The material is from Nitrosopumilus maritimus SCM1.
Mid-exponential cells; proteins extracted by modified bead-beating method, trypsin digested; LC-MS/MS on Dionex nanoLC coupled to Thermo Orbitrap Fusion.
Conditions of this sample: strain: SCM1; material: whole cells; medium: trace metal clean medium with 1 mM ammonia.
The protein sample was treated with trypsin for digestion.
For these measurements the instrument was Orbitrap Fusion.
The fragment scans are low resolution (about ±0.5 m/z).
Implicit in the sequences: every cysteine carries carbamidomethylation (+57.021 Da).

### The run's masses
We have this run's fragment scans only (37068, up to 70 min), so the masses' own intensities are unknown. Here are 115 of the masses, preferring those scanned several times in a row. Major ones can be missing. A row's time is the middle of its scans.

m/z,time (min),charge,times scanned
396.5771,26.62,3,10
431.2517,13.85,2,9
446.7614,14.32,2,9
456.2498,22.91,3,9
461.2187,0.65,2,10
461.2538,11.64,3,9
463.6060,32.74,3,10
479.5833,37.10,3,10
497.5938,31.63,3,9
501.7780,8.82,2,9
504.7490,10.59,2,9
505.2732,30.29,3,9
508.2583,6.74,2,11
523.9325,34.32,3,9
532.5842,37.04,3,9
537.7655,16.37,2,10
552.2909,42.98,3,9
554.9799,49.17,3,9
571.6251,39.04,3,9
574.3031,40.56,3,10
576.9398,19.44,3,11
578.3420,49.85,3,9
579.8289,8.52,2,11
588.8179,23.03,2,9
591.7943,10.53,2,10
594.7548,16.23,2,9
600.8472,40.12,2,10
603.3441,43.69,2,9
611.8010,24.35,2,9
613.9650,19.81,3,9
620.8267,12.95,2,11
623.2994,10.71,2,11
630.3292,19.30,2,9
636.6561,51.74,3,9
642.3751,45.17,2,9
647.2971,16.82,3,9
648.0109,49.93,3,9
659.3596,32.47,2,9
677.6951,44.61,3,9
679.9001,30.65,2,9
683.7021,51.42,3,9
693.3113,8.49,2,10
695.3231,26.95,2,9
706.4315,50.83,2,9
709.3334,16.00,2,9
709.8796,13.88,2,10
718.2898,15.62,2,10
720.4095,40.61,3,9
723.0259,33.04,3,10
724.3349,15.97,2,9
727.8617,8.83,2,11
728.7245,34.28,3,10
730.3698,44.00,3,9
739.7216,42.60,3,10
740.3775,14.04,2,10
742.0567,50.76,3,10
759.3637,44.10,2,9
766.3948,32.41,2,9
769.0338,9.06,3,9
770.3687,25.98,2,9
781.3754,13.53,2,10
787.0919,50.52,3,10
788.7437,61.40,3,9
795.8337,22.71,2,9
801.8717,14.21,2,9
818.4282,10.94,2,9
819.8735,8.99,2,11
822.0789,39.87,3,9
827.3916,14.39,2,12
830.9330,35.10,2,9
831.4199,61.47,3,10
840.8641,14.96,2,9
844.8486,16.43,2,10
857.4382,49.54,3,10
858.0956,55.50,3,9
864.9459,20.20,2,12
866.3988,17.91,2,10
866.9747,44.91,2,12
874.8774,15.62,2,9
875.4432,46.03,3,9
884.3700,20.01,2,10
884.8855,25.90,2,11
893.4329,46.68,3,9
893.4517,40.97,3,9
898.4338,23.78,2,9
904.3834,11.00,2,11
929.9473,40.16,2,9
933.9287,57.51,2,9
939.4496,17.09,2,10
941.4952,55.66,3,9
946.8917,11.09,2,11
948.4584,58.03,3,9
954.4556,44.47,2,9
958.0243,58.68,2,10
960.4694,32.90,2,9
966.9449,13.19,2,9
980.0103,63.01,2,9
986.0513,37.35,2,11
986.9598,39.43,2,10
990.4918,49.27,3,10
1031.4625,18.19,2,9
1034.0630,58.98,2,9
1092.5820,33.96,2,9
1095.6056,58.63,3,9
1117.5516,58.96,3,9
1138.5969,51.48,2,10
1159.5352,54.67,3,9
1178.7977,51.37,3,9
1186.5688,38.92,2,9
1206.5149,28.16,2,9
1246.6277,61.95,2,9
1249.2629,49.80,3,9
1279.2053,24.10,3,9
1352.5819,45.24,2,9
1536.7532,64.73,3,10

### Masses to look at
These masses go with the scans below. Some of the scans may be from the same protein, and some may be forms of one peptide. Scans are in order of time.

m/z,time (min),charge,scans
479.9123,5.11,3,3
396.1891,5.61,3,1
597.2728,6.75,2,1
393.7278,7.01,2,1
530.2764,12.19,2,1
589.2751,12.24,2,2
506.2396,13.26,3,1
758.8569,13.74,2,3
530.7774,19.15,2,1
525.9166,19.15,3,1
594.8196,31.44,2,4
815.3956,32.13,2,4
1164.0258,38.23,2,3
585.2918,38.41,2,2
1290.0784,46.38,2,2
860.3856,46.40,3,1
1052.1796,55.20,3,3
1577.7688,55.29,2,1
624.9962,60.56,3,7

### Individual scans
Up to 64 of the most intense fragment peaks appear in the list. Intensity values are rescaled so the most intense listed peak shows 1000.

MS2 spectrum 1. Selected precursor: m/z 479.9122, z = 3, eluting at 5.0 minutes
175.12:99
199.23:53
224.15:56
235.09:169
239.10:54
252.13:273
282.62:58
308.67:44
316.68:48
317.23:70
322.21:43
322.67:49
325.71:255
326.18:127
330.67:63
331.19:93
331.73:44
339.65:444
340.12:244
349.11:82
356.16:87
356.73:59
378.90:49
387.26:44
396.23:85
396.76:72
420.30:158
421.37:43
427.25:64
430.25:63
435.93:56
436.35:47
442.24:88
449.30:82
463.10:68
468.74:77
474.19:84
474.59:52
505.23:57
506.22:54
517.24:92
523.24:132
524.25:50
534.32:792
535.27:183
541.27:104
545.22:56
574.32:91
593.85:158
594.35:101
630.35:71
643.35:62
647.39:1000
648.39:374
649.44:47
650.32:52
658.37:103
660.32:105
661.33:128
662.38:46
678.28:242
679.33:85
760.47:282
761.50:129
Suggested sequence: NHTSTHIINASSR
Confidence in the match: 0.99
Protein: Alanine--tRNA ligase (alaS, A9A565)
What each peak is: y6 at 647.39; y5 at 534.32; b6^2 at 339.65; y6 iso1 at 648.39; y7 at 760.47; b2 at 252.13; b6 at 678.28; y5 iso1 at 535.27; b2-NH3 at 235.09; y11^2 at 593.85; y4 at 420.30; b5-H2O at 523.24; y7 iso1 at 761.50; b6-H2O at 660.32; b5 at 541.27; y1 at 175.12; y5-NH3 at 517.24; y12^3 at 442.24; b6 iso1 at 679.33; b7^2 at 396.23; precursor-H2O^3 at 474.19; y8^2 at 449.30; y3 at 349.11; a2 at 224.15; y4 iso1 at 421.37

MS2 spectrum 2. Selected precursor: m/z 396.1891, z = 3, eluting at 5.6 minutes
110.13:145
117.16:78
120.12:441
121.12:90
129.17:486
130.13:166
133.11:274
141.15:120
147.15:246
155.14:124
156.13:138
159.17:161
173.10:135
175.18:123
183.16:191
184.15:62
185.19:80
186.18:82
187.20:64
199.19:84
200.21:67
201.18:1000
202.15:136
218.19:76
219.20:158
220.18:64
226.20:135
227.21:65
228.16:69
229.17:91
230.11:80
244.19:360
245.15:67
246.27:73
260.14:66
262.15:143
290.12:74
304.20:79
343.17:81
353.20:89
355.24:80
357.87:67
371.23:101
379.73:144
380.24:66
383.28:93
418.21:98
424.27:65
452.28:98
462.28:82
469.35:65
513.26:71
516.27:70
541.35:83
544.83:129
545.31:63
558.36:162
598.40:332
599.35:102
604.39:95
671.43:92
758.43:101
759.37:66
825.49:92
Suggested sequence: DIEACGGTHVK
Confidence in the match: 0.99
Protein: Alanine--tRNA ligase (alaS, A9A565)
What each peak is: a2 at 201.18; y1-H2O at 129.17; y6 at 598.40; y1 at 147.15; imm(H) at 110.13; y7^2 at 379.73; y6 iso1 at 599.35; y7 at 758.43; y3 at 383.28; b2 at 229.17; y5 at 541.35; b9-H2O^2 at 462.28; y2 at 246.27; y2-H2O at 228.16

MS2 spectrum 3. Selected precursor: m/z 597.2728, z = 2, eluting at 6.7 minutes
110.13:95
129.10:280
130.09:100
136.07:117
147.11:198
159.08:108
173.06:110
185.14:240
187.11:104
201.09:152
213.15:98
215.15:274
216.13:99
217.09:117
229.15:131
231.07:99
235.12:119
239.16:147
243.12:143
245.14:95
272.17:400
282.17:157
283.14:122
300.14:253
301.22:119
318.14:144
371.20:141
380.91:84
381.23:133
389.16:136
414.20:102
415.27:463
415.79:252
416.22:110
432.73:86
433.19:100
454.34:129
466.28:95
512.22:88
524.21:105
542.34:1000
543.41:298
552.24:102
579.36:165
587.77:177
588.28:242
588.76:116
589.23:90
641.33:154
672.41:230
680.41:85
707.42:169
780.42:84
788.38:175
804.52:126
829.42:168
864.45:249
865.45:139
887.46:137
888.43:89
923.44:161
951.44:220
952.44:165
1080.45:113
Suggested sequence: IEDEANDM[+15.9949]IK
Confidence in the match: 0.90
Protein: Alanine--tRNA ligase (alaS, A9A565)
What each peak is: y1-H2O at 129.10; a2 at 215.15; precursor-H2O^2 at 588.28; b6 at 672.41; y8 at 951.44; y1 at 147.11; y6 at 707.42; y8 iso1 at 952.44; b2 at 243.12; y9 at 1080.45

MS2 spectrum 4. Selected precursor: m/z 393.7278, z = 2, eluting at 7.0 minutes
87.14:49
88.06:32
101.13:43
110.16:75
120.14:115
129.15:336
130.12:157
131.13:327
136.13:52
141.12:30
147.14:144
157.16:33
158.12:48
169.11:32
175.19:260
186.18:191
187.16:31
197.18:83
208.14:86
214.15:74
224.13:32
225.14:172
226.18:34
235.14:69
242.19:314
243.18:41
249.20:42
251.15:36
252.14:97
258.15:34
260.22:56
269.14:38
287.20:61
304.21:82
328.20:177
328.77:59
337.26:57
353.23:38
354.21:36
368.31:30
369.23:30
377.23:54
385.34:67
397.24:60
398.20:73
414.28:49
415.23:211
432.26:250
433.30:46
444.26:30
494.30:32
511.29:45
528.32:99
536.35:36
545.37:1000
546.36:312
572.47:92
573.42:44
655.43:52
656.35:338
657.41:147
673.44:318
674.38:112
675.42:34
Suggested sequence: IQDGVVR
Confidence in the match: 0.98
Protein: Alanine--tRNA ligase (alaS, A9A565)
What each peak is: y5 at 545.37; y6 at 673.44; b2 at 242.19; y5 iso1 at 546.36; y1 at 175.19; b2-NH3 at 225.14; y6 iso1 at 674.38; y5-NH3 at 528.32; a2 at 214.15; b4-NH3 at 397.24; y6-H2O at 655.43; b4 at 414.28; y1-NH3 at 158.12; y1-H2O at 157.16; b2-H2O at 224.13

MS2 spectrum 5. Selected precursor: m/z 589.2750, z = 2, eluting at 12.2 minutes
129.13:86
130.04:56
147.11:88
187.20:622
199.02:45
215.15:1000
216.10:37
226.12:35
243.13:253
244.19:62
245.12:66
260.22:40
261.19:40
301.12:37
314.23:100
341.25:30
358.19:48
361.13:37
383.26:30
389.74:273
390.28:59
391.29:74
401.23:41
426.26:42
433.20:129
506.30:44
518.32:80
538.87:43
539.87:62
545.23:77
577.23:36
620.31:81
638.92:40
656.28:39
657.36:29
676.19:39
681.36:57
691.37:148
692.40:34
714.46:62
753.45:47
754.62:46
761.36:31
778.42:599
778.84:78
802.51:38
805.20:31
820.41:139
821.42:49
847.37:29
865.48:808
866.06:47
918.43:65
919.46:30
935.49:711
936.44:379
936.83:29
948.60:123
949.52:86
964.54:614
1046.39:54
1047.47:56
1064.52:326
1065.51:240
Relative to scan 3, this peptide measures about 16.00 Da lighter. Recurring here: that scan's b2 and y1. Shifted by that mass: scan 3's y6 to 691.37, y8 to 935.49, y9 to 1064.52.
Suggested sequence: IEDEANDMIK
Confidence in the match: 0.99
Protein: Alanine--tRNA ligase (alaS, A9A565)
What each peak is: a2 at 215.15; y8 at 935.49; y8 iso1 at 936.44; y9 at 1064.52; b2 at 243.13; y9 iso1 at 1065.51; y6 at 691.37; y7 at 820.41; y1 at 147.11; y1-H2O at 129.13; y5 at 620.31; y3 at 391.29; y9-NH3 at 1047.47; y9-H2O at 1046.39; y7 iso1 at 821.42; b3 at 358.19; y4 at 506.30; y2 at 260.22; y6 iso1 at 692.40

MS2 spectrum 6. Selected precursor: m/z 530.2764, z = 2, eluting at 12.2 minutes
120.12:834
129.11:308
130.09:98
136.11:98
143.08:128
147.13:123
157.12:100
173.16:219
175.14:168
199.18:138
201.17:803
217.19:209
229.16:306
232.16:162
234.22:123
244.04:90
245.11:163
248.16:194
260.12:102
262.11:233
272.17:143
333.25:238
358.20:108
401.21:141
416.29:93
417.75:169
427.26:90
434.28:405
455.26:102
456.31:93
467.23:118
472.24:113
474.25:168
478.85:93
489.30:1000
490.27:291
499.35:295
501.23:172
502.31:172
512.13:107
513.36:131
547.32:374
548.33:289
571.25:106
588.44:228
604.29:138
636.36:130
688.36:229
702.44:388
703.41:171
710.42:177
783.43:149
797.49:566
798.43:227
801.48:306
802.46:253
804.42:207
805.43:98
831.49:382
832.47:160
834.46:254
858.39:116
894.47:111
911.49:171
Suggested sequence: DLENVGVTGR
Confidence in the match: 0.99
Protein: Alanine--tRNA ligase (alaS, A9A565)
What each peak is: y5 at 489.30; a2 at 201.17; y7 at 702.44; y8 at 831.49; b2 at 229.16; y5 iso1 at 490.27; y3 at 333.25; y6 at 588.44; b7-NH3 at 710.42; y7 iso1 at 703.41; y1 at 175.14; y2 at 232.16; y8 iso1 at 832.47; b4 at 472.24; b3 at 358.20; b5 at 571.25; b4-NH3 at 455.26; y1-H2O at 157.12; y8^2 at 416.29

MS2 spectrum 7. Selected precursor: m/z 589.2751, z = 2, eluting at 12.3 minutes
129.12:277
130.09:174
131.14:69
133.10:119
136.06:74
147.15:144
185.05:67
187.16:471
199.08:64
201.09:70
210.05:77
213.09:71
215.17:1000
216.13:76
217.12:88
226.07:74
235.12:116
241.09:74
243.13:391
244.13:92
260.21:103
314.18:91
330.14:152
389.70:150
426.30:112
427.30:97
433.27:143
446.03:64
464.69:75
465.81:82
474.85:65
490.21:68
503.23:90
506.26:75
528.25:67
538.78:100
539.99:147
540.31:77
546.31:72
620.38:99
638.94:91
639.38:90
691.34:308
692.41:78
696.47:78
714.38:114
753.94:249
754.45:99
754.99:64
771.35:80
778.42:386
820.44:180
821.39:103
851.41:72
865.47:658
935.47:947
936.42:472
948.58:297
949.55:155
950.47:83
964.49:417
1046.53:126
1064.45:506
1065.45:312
Same precursor as scan 5 and at about the same time. Shared peaks include that scan's y1, y2, y4, y5, y6, y7, y8 and y9.
Suggested sequence: IEDEANDMIK
Confidence in the match: 0.99
Protein: Alanine--tRNA ligase (alaS, A9A565)
What each peak is: a2 at 215.17; y8 at 935.47; y9 at 1064.45; y8 iso1 at 936.42; b2 at 243.13; y9 iso1 at 1065.45; y6 at 691.34; y1-H2O at 129.12; y7 at 820.44; a3 at 330.14; y1 at 147.15; y9-H2O at 1046.53; y7 iso1 at 821.39; y2 at 260.21; y5 at 620.38; y6 iso1 at 692.41; b5-H2O at 540.31; y4 at 506.26

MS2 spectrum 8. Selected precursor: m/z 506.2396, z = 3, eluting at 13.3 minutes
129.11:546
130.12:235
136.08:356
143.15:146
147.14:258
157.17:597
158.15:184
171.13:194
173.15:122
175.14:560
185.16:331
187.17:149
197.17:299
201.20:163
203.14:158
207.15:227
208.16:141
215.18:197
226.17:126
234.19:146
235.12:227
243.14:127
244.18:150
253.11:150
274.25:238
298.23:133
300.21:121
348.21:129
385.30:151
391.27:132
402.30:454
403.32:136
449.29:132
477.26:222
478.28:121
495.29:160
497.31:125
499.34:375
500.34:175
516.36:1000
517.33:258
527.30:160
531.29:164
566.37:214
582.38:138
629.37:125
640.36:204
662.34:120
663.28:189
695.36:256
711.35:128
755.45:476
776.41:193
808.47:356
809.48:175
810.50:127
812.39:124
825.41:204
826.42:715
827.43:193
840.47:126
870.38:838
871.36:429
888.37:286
Suggested sequence: EIDHYDDLNQVR
Confidence in the match: 0.99
Protein: Alanine--tRNA ligase (alaS, A9A565)
What each peak is: y4 at 516.36; b7-H2O at 870.38; y1-H2O at 157.17; y1 at 175.14; y3 at 402.30; b7-H2O iso1 at 871.36; y4-NH3 at 499.34; imm(Y) at 136.08; b7 at 888.37; y4 iso1 at 517.33; y2 at 274.25; b4-H2O at 477.26; b5-H2O at 640.36; a2 at 215.18; b4 at 495.29; y3-NH3 at 385.30; y3 iso1 at 403.32; b2 at 243.14; y5 at 629.37

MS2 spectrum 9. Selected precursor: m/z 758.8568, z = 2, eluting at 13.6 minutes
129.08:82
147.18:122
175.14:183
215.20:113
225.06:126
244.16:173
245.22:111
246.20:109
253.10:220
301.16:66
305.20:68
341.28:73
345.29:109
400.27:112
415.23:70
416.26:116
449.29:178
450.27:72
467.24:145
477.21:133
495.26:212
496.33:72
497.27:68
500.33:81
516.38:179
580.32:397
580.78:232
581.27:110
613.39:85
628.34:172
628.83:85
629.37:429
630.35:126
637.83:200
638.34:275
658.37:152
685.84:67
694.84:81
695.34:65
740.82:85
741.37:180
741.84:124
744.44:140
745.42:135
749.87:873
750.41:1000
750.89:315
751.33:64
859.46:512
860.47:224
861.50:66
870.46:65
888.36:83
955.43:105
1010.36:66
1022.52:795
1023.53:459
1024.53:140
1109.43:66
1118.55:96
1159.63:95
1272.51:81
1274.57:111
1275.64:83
Same neutral mass as scan 8, at another charge and at about the same time. Recurring here: that scan's b4, b7, y1, y4 and y5.
Suggested sequence: EIDHYDDLNQVR
Confidence in the match: 0.99
Protein: Alanine--tRNA ligase (alaS, A9A565)
What each peak is: precursor-H2O^2 at 749.87; y8 at 1022.52; y7 at 859.46; y8 iso1 at 1023.53; y5 at 629.37; y9^2 at 580.32; y7 iso1 at 860.47; b4 at 495.26; y10^2 at 637.83; y1 at 175.14; y4 at 516.38; b5 at 658.37; a4 at 467.24; y6 at 744.44; b4-H2O at 477.21; b2-H2O at 225.06; a2 at 215.20; y10 at 1274.57; y9 at 1159.63; y10 iso1 at 1275.64; b7 at 888.36; b4 iso1 at 496.33; b7-H2O at 870.46

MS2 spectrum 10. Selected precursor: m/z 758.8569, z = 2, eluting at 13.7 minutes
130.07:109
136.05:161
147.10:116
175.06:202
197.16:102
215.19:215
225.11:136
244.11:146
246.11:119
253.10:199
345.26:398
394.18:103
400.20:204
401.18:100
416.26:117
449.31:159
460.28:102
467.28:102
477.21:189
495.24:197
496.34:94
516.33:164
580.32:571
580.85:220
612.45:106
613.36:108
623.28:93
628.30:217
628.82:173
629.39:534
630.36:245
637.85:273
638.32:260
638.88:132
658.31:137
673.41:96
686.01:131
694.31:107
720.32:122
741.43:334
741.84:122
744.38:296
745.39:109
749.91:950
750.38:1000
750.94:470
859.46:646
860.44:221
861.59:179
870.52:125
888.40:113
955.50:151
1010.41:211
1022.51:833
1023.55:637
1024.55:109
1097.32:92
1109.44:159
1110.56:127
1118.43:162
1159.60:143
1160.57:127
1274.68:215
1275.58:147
Same precursor as scan 9 and at about the same time. Shared peaks include scan 9's y5, y6, y7, y8, y9, y9^2, y10 and y10^2.
Suggested sequence: EIDHYDDLNQVR
Confidence in the match: 0.99
Protein: Alanine--tRNA ligase (alaS, A9A565)
What each peak is: precursor-H2O^2 at 749.91; y8 at 1022.51; y7 at 859.46; y8 iso1 at 1023.55; y9^2 at 580.32; y5 at 629.39; y6 at 744.38; y10^2 at 637.85; y5 iso1 at 630.36; y7 iso1 at 860.44; y10 at 1274.68; a2 at 215.19; y1 at 175.06; b4 at 495.24; b4-H2O at 477.21; y4 at 516.33; imm(Y) at 136.05; y10 iso1 at 1275.58; y9 at 1159.60; b5 at 658.31; b2-H2O at 225.11; y9 iso1 at 1160.57; b7 at 888.40; y6 iso1 at 745.39; y11^2 at 694.31; a4 at 467.28

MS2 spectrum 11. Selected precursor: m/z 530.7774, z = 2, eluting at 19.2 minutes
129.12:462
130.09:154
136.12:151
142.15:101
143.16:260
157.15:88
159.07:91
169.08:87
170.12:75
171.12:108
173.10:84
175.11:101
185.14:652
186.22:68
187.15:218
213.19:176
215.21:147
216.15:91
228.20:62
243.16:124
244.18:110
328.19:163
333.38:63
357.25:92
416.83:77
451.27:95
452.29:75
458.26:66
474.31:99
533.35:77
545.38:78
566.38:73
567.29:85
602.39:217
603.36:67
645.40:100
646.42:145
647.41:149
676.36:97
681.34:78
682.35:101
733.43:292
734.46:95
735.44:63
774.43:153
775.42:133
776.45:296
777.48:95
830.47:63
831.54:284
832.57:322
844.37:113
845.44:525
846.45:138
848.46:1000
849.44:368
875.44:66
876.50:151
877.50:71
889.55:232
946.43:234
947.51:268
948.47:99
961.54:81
Suggested sequence: VIDMGAGLER
Confidence in the match: 0.99
Protein: Alanine--tRNA ligase (alaS, A9A565)
What each peak is: y8 at 848.46; a2 at 185.14; y8 iso1 at 849.44; y7 at 733.43; y6 at 602.39; b2 at 213.19; b3 at 328.19; y1 at 175.11; y4 at 474.31; y7 iso1 at 734.46; y1-H2O at 157.15; y9 at 961.54; y5 at 545.38; y6 iso1 at 603.36; y8-H2O at 830.47

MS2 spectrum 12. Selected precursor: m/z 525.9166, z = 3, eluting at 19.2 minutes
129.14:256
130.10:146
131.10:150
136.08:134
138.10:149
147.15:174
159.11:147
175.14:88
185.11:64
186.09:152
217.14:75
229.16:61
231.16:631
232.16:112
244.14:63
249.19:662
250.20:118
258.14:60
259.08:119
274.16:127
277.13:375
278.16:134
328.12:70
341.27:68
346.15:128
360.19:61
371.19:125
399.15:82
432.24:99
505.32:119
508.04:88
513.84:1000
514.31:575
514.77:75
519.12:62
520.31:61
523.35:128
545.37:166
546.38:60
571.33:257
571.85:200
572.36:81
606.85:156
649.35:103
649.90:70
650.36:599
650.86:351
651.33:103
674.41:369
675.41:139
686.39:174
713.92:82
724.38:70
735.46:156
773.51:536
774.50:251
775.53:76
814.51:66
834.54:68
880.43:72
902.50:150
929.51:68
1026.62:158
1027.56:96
Suggested sequence: EFSADPDKYYNVK
Confidence in the match: 0.99
Protein: Alanine--tRNA ligase (alaS, A9A565)
What each peak is: y8^2 at 513.84; a2 at 249.19; y11^2 at 650.36; b2 at 277.13; y9^2 at 571.33; y1-H2O at 129.14; y1 at 147.15; y5 at 686.39; y8 at 1026.62; y10^2 at 606.85; imm(Y) at 136.08; y4 at 523.35; b3-H2O at 346.15; b2-H2O at 259.08; y8 iso1 at 1027.56; y7 at 929.51; y6 at 814.51; y2-NH3 at 229.16; y3 at 360.19

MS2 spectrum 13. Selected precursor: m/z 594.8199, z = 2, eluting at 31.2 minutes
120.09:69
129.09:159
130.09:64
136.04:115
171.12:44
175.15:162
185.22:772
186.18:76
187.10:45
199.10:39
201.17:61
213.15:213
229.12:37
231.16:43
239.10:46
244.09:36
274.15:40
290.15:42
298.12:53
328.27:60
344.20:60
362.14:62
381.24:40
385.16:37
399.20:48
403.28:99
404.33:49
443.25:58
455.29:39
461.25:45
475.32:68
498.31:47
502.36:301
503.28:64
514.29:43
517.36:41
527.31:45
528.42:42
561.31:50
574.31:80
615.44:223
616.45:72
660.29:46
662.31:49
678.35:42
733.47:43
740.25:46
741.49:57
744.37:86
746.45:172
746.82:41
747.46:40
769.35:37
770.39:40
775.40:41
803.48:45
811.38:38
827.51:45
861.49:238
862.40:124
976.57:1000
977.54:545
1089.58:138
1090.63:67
Suggested sequence: VIDDMIVLDR
Confidence in the match: 0.99
Protein: Alanine--tRNA ligase (alaS, A9A565)
What each peak is: y8 at 976.57; a2 at 185.22; y8 iso1 at 977.54; y4 at 502.36; y7 at 861.49; y5 at 615.44; b2 at 213.15; y6 at 746.45; y1 at 175.15; y9 at 1089.58; y7 iso1 at 862.40; y3 at 403.28; b5 at 574.31; y5 iso1 at 616.45; y9 iso1 at 1090.63; y4 iso1 at 503.28; b3 at 328.27; b4 at 443.25; y2 at 290.15

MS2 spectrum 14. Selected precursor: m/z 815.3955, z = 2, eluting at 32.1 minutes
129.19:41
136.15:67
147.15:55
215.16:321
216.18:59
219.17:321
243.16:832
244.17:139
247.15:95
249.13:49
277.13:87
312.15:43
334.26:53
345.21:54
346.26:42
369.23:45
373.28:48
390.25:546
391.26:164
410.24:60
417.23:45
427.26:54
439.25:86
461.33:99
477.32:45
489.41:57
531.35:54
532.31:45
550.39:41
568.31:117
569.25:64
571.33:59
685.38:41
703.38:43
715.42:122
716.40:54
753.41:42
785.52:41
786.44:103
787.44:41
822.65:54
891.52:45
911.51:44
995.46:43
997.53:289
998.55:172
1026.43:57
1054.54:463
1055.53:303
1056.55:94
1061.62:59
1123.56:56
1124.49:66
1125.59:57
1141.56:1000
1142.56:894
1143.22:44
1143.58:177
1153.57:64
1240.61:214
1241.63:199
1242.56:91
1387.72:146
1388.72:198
Suggested sequence: LEFVSGPNAFEYEK
Confidence in the match: 0.99
Protein: Alanine--tRNA ligase (alaS, A9A565)
What each peak is: y10 at 1141.56; y10 iso1 at 1142.56; b2 at 243.16; b3 at 390.25; y9 at 1054.54; a2 at 215.16; y9 iso1 at 1055.53; y8 at 997.53; y11 at 1240.61; y11 iso1 at 1241.63; y8 iso1 at 998.55; b3 iso1 at 391.26; y12 at 1387.72; y5 at 715.42; y4 at 568.31; y6 at 786.44; a4 at 461.33; y3 at 439.25; imm(Y) at 136.15; y10-NH3 at 1124.49; y10^2 at 571.33; y10-NH3 iso1 at 1125.59; b4 at 489.41; y10-H2O at 1123.56; y1 at 147.15; y5 iso1 at 716.40; y6 iso1 at 787.44; y12-H2O^2 at 685.38; y1-H2O at 129.19; y4-H2O at 550.39

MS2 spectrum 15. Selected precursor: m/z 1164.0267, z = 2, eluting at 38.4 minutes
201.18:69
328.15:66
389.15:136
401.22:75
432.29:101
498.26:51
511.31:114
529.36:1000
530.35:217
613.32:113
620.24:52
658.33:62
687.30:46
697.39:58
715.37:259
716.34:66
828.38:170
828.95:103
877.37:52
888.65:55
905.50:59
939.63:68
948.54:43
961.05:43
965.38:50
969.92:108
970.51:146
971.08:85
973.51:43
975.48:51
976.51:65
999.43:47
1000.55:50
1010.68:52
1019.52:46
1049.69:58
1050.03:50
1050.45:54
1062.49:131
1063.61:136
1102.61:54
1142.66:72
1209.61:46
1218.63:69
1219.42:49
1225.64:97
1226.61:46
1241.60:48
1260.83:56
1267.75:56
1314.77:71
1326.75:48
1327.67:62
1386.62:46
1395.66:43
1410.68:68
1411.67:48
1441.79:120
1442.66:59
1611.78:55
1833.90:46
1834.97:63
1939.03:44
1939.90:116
Suggested sequence: DLCPDDGLDTYSFIGEPPTSK
Confidence in the match: 0.99
Protein: Alanine--tRNA ligase (alaS, A9A565)
What each peak is: y5 at 529.36; y7 at 715.37; y5 iso1 at 530.35; y8 at 828.38; b3 at 389.15; y10 at 1062.49; y13 at 1441.79; y5-H2O at 511.31; y11^2 at 613.32; y18^2 at 969.92; y4 at 432.29; y11 at 1225.64; a2 at 201.18; y6 at 658.33; y13 iso1 at 1442.66; y7-H2O at 697.39; y15 at 1611.78; y9 at 975.48; y19^2 at 1050.03; y12 at 1326.75; y11 iso1 at 1226.61; y18 at 1939.03; y18-H2O^2 at 961.05; a9 at 973.51

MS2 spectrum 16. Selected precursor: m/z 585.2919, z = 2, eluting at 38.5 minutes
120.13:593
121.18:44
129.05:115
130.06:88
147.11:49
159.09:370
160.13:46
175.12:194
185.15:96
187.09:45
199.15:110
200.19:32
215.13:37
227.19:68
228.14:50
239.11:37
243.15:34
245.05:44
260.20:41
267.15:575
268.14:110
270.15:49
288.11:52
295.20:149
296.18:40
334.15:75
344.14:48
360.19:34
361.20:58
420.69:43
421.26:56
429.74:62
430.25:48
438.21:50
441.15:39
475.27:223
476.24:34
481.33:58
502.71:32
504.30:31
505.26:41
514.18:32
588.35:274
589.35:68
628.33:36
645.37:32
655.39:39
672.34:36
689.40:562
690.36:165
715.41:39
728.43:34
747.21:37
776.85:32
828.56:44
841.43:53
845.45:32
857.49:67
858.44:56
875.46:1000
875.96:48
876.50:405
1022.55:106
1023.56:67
Suggested sequence: FFWTLNADR
Confidence in the match: 0.99
Protein: Alanine--tRNA ligase (alaS, A9A565)
What each peak is: y7 at 875.46; a2 at 267.15; y6 at 689.40; imm(W) at 159.09; y5 at 588.35; y4 at 475.27; y1 at 175.12; y6 iso1 at 690.36; b2 at 295.20; y8 at 1022.55; y5 iso1 at 589.35; y8 iso1 at 1023.56; y7-H2O at 857.49; b3 at 481.33; y3 at 361.20; y7^2 at 438.21; y3-NH3 at 344.14; y6-NH3 at 672.34; y4 iso1 at 476.24

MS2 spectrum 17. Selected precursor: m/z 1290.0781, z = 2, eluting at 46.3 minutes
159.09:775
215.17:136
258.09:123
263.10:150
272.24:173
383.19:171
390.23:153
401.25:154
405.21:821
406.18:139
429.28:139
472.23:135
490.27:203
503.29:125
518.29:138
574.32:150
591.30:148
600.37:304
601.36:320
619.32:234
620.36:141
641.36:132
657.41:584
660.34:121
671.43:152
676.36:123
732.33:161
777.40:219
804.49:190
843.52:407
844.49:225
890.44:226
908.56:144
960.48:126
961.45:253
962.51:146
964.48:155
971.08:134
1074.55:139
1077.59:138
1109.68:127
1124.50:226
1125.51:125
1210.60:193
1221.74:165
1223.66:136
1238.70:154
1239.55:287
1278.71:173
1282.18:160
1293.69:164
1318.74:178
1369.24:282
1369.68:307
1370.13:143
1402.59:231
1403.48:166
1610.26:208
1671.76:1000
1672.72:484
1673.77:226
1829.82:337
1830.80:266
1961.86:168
Suggested sequence: FAWITMGTPTAYDCCFGPINEK
Confidence in the match: 0.99
Protein: Alanine--tRNA ligase (alaS, A9A565)
What each peak is: y14 at 1671.76; b3 at 405.21; imm(W) at 159.09; y6 at 657.41; y14 iso1 at 1672.72; y16 at 1829.82; b5-H2O at 601.36; y5 at 600.37; y10 at 1239.55; y16 iso1 at 1830.80; b5 at 619.32; y11 at 1402.59; b8-H2O at 890.44; y9 at 1124.50; a4 at 490.27; y7 at 804.49; b17-H2O at 1961.86; y11 iso1 at 1403.48; b6-H2O at 732.33; y8 at 964.48; y3 at 390.23; a5 at 591.30; b8 at 908.56; b3 iso1 at 406.18; b4 at 518.29; y9 iso1 at 1125.51; y4 at 503.29; y2-H2O at 258.09

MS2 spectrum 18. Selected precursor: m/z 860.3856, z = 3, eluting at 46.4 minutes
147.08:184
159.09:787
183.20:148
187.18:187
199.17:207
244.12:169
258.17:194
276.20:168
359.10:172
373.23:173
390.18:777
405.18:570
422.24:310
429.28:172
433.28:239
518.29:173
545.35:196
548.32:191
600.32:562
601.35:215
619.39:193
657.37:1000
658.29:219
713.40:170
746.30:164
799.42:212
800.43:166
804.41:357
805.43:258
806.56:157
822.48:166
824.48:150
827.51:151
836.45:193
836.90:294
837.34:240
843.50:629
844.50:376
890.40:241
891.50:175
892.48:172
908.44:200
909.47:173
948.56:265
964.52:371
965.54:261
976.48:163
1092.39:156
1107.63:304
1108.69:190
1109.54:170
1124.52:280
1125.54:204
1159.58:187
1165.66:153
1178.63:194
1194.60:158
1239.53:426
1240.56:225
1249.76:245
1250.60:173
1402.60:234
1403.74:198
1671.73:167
Same neutral mass as scan 17, at another charge and at about the same time. Recurring here: scan 17's y5, y6, y7, y8, y9, y10, y11 and y14.
Suggested sequence: FAWITMGTPTAYDCCFGPINEK
Confidence in the match: 0.99
Protein: Alanine--tRNA ligase (alaS, A9A565)
What each peak is: y6 at 657.37; imm(W) at 159.09; y3 at 390.18; b3 at 405.18; y5 at 600.32; y10 at 1239.53; y8 at 964.52; y7 at 804.41; y9 at 1124.52; y8 iso1 at 965.54; b8-H2O at 890.40; y11 at 1402.60; y10 iso1 at 1240.56; y6 iso1 at 658.29; b14-H2O^2 at 799.42; y9 iso1 at 1125.54; b8 at 908.44; y11 iso1 at 1403.74; y2-H2O at 258.17; y14^2 at 836.45; b5 at 619.39; b11-H2O at 1159.58; y1 at 147.08; b8-H2O iso1 at 891.50; b4 at 518.29; y3-NH3 at 373.23; y2 at 276.20; y14 at 1671.73; y14-H2O^2 at 827.51

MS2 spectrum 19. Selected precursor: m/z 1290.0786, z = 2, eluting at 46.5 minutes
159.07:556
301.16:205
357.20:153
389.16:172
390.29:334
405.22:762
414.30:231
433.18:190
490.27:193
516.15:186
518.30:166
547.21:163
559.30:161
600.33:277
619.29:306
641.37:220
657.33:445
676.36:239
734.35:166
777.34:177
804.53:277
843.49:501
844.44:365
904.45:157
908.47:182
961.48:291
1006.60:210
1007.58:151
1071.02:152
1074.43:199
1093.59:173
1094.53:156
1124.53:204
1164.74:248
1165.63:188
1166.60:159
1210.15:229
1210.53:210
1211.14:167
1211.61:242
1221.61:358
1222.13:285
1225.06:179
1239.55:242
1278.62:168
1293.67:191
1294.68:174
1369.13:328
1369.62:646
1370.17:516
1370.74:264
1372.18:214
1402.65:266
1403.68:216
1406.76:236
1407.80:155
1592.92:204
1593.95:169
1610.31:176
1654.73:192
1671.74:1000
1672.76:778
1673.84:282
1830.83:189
Same precursor as scan 17 and at about the same time. Recurring here: that scan's y3, y5, y6, y7, y9, y10, y11 and y14.
Suggested sequence: FAWITMGTPTAYDCCFGPINEK
Confidence in the match: 0.99
Protein: Alanine--tRNA ligase (alaS, A9A565)
What each peak is: y14 at 1671.74; y14 iso1 at 1672.76; b3 at 405.22; imm(W) at 159.07; y6 at 657.33; y10-H2O at 1221.61; y3 at 390.29; b5 at 619.29; y5 at 600.33; y7 at 804.53; y11 at 1402.65; y10 at 1239.55; y11 iso1 at 1403.68; y9 at 1124.53; a4 at 490.27; y14-NH3 at 1654.73; b8 at 908.47; b4 at 518.30

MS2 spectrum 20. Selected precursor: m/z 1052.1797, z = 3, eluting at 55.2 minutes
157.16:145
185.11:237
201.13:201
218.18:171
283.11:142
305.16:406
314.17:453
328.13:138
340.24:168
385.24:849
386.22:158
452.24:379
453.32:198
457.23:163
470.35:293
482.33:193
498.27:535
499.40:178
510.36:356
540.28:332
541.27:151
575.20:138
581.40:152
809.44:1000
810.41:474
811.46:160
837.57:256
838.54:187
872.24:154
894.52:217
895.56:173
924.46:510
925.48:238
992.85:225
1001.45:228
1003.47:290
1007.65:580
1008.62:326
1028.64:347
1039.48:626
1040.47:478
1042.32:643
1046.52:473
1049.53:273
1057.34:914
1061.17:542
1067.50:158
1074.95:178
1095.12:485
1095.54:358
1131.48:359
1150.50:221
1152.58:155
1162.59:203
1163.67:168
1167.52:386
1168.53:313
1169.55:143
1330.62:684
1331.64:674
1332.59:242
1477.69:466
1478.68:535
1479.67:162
Suggested sequence: AIAELPLEGLPETETLFYQDDPMEFSAK
Confidence in the match: 0.99
Protein: Alanine--tRNA ligase (alaS, A9A565)
What each peak is: y7 at 809.44; b4 at 385.24; y11 at 1330.62; y11 iso1 at 1331.64; y9 at 1039.48; b10 at 1007.65; b5 at 498.27; y12 iso1 at 1478.68; y8 at 924.46; y9 iso1 at 1040.47; y7 iso1 at 810.41; precursor-H2O^3 at 1046.52; y12 at 1477.69; y3 at 305.16; y10 at 1167.52; y4 at 452.24; y19^2 at 1131.48; b10 iso1 at 1008.62; y10 iso1 at 1168.53; a5 at 470.35; b19-H2O^2 at 1049.53; b8 or y14-H2O^2 at 837.57; y8 iso1 at 925.48; b2 at 185.11; y10-NH3 or y20-H2O^2 at 1150.50; b9 at 894.52; y2-NH3 at 201.13; y18^2 at 1074.95; b5 iso1 at 499.40; y2 at 218.18; b4 iso1 at 386.22; y5 at 581.40; a2 at 157.16

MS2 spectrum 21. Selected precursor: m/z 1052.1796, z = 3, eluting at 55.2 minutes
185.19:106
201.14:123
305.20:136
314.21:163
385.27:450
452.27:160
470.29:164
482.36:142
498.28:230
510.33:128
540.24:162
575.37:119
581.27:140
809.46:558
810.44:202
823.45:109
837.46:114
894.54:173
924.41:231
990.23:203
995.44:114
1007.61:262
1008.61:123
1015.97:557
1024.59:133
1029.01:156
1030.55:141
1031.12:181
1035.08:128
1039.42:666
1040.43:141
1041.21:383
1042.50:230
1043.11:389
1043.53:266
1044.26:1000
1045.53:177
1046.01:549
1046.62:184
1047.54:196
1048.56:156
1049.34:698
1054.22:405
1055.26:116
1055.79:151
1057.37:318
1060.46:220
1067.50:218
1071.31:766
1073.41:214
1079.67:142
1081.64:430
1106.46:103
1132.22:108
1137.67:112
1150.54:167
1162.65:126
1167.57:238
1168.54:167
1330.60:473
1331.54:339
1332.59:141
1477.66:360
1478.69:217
Same precursor as scan 20 and at about the same time. Shared peaks include that scan's y4, y5, y7, y8, y9, y10, y11 and y12.
Suggested sequence: AIAELPLEGLPETETLFYQDDPMEFSAK
Confidence in the match: 0.99
Protein: Alanine--tRNA ligase (alaS, A9A565)
What each peak is: y9 at 1039.42; y7 at 809.46; y11 at 1330.60; b4 at 385.27; y12 at 1477.66; y11 iso1 at 1331.54; b10 at 1007.61; y10 at 1167.57; y8 at 924.41; b5 at 498.28; y12 iso1 at 1478.69; y7 iso1 at 810.44; b9 at 894.54; y10-NH3 or y20-H2O^2 at 1150.54; y10 iso1 at 1168.54; a5 at 470.29; y4 at 452.27; y9 iso1 at 1040.43; y5 at 581.27; y3 at 305.20; b10 iso1 at 1008.61; y2-NH3 at 201.14; b8 at 837.46; b2 at 185.19

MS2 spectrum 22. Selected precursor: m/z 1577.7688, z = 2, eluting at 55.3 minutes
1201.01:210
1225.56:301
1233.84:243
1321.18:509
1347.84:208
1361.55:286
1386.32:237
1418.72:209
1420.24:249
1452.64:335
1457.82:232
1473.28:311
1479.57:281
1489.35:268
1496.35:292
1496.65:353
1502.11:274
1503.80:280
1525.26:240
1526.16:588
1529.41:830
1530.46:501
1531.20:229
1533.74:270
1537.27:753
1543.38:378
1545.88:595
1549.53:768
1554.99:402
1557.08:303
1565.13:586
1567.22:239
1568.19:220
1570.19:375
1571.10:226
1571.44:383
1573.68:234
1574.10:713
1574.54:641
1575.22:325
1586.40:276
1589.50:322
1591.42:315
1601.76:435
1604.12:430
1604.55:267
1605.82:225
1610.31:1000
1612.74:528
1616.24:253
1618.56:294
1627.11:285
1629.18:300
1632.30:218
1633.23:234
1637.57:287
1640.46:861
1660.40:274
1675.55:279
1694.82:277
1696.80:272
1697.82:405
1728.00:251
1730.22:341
Suggested sequence: AIAELPLEGLPETETLFYQDDPMEFSAK
Confidence in the match: 0.60
Protein: Alanine--tRNA ligase (alaS, A9A565), if the peptide is right
What each peak is: b12 at 1233.84; y13-NH3 at 1573.68

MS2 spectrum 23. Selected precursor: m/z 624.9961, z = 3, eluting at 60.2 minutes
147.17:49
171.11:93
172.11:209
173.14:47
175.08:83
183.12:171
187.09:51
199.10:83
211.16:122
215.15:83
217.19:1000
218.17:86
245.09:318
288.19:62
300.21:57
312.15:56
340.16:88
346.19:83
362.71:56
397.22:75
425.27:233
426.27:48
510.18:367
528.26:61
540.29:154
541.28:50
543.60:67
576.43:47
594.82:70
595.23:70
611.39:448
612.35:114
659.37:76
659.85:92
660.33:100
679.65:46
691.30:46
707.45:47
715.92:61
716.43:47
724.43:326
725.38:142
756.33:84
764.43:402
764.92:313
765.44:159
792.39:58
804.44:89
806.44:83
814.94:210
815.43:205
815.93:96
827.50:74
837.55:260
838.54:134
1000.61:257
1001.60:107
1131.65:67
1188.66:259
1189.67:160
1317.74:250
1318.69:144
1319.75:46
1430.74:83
Suggested sequence: MITPLEGMYLIADHLR
Confidence in the match: 0.99
Protein: Alanine--tRNA ligase (alaS, A9A565)
What each peak is: a2 at 217.19; y5 at 611.39; y13^2 at 764.43; y13^3 or b9-H2O^2 at 510.18; y6 at 724.43; b2 at 245.09; y7 at 837.55; y10 at 1188.66; y8 at 1000.61; y11 at 1317.74; y3 at 425.27; y14^2 at 814.94; y10 iso1 at 1189.67; y4 at 540.29; y11 iso1 at 1318.69; y6 iso1 at 725.38; y7 iso1 at 838.54; y5 iso1 at 612.35; y8 iso1 at 1001.60; b3 at 346.19; y12 at 1430.74; y1 at 175.08; y11^2 at 659.37; y10^3 at 397.22; y10^2 at 594.82; y9 at 1131.65; y2 at 288.19; a5 at 528.26; y6^2 at 362.71; y4 iso1 at 541.28; y3 iso1 at 426.27

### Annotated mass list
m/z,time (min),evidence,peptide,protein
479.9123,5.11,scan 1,NHTSTHIINASSR,alaS
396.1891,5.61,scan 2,DIEACGGTHVK,alaS
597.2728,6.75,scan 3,IEDEANDM[+15.9949]IK,alaS
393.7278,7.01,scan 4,IQDGVVR,alaS
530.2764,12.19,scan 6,DLENVGVTGR,alaS
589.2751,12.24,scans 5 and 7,IEDEANDMIK,alaS
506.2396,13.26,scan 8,EIDHYDDLNQVR,alaS
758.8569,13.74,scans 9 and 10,EIDHYDDLNQVR,alaS
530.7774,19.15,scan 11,VIDMGAGLER,alaS
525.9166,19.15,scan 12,EFSADPDKYYNVK,alaS
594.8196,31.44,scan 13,VIDDMIVLDR,alaS
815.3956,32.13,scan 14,LEFVSGPNAFEYEK,alaS
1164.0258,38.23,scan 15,DLCPDDGLDTYSFIGEPPTSK,alaS
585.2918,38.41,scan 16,FFWTLNADR,alaS
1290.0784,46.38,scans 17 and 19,FAWITMGTPTAYDCCFGPINEK,alaS
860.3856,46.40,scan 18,FAWITMGTPTAYDCCFGPINEK,alaS
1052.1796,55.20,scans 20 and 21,AIAELPLEGLPETETLFYQDDPMEFSAK,alaS
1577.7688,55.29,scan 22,AIAELPLEGLPETETLFYQDDPMEFSAK (uncertain),"alaS, if the peptide is right"
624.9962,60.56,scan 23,MITPLEGMYLIADHLR,alaS

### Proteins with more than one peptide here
- Scans 1, 2, 3, 4, 5, 6, 7, 8, 9, 10, 11, 12, 13, 14, 15, 16, 17, 18, 19, 20, 21 and 23: 15 peptides of Alanine--tRNA ligase (alaS, A9A565). These scans cover residues 9-21, 39-68, 142-151, 242-273, 297-308, 325-340, 484-511, 515-524, 586-598, 635-644, 687-697 and 713-733 of its 889 residues. Scan 22 may belong here too.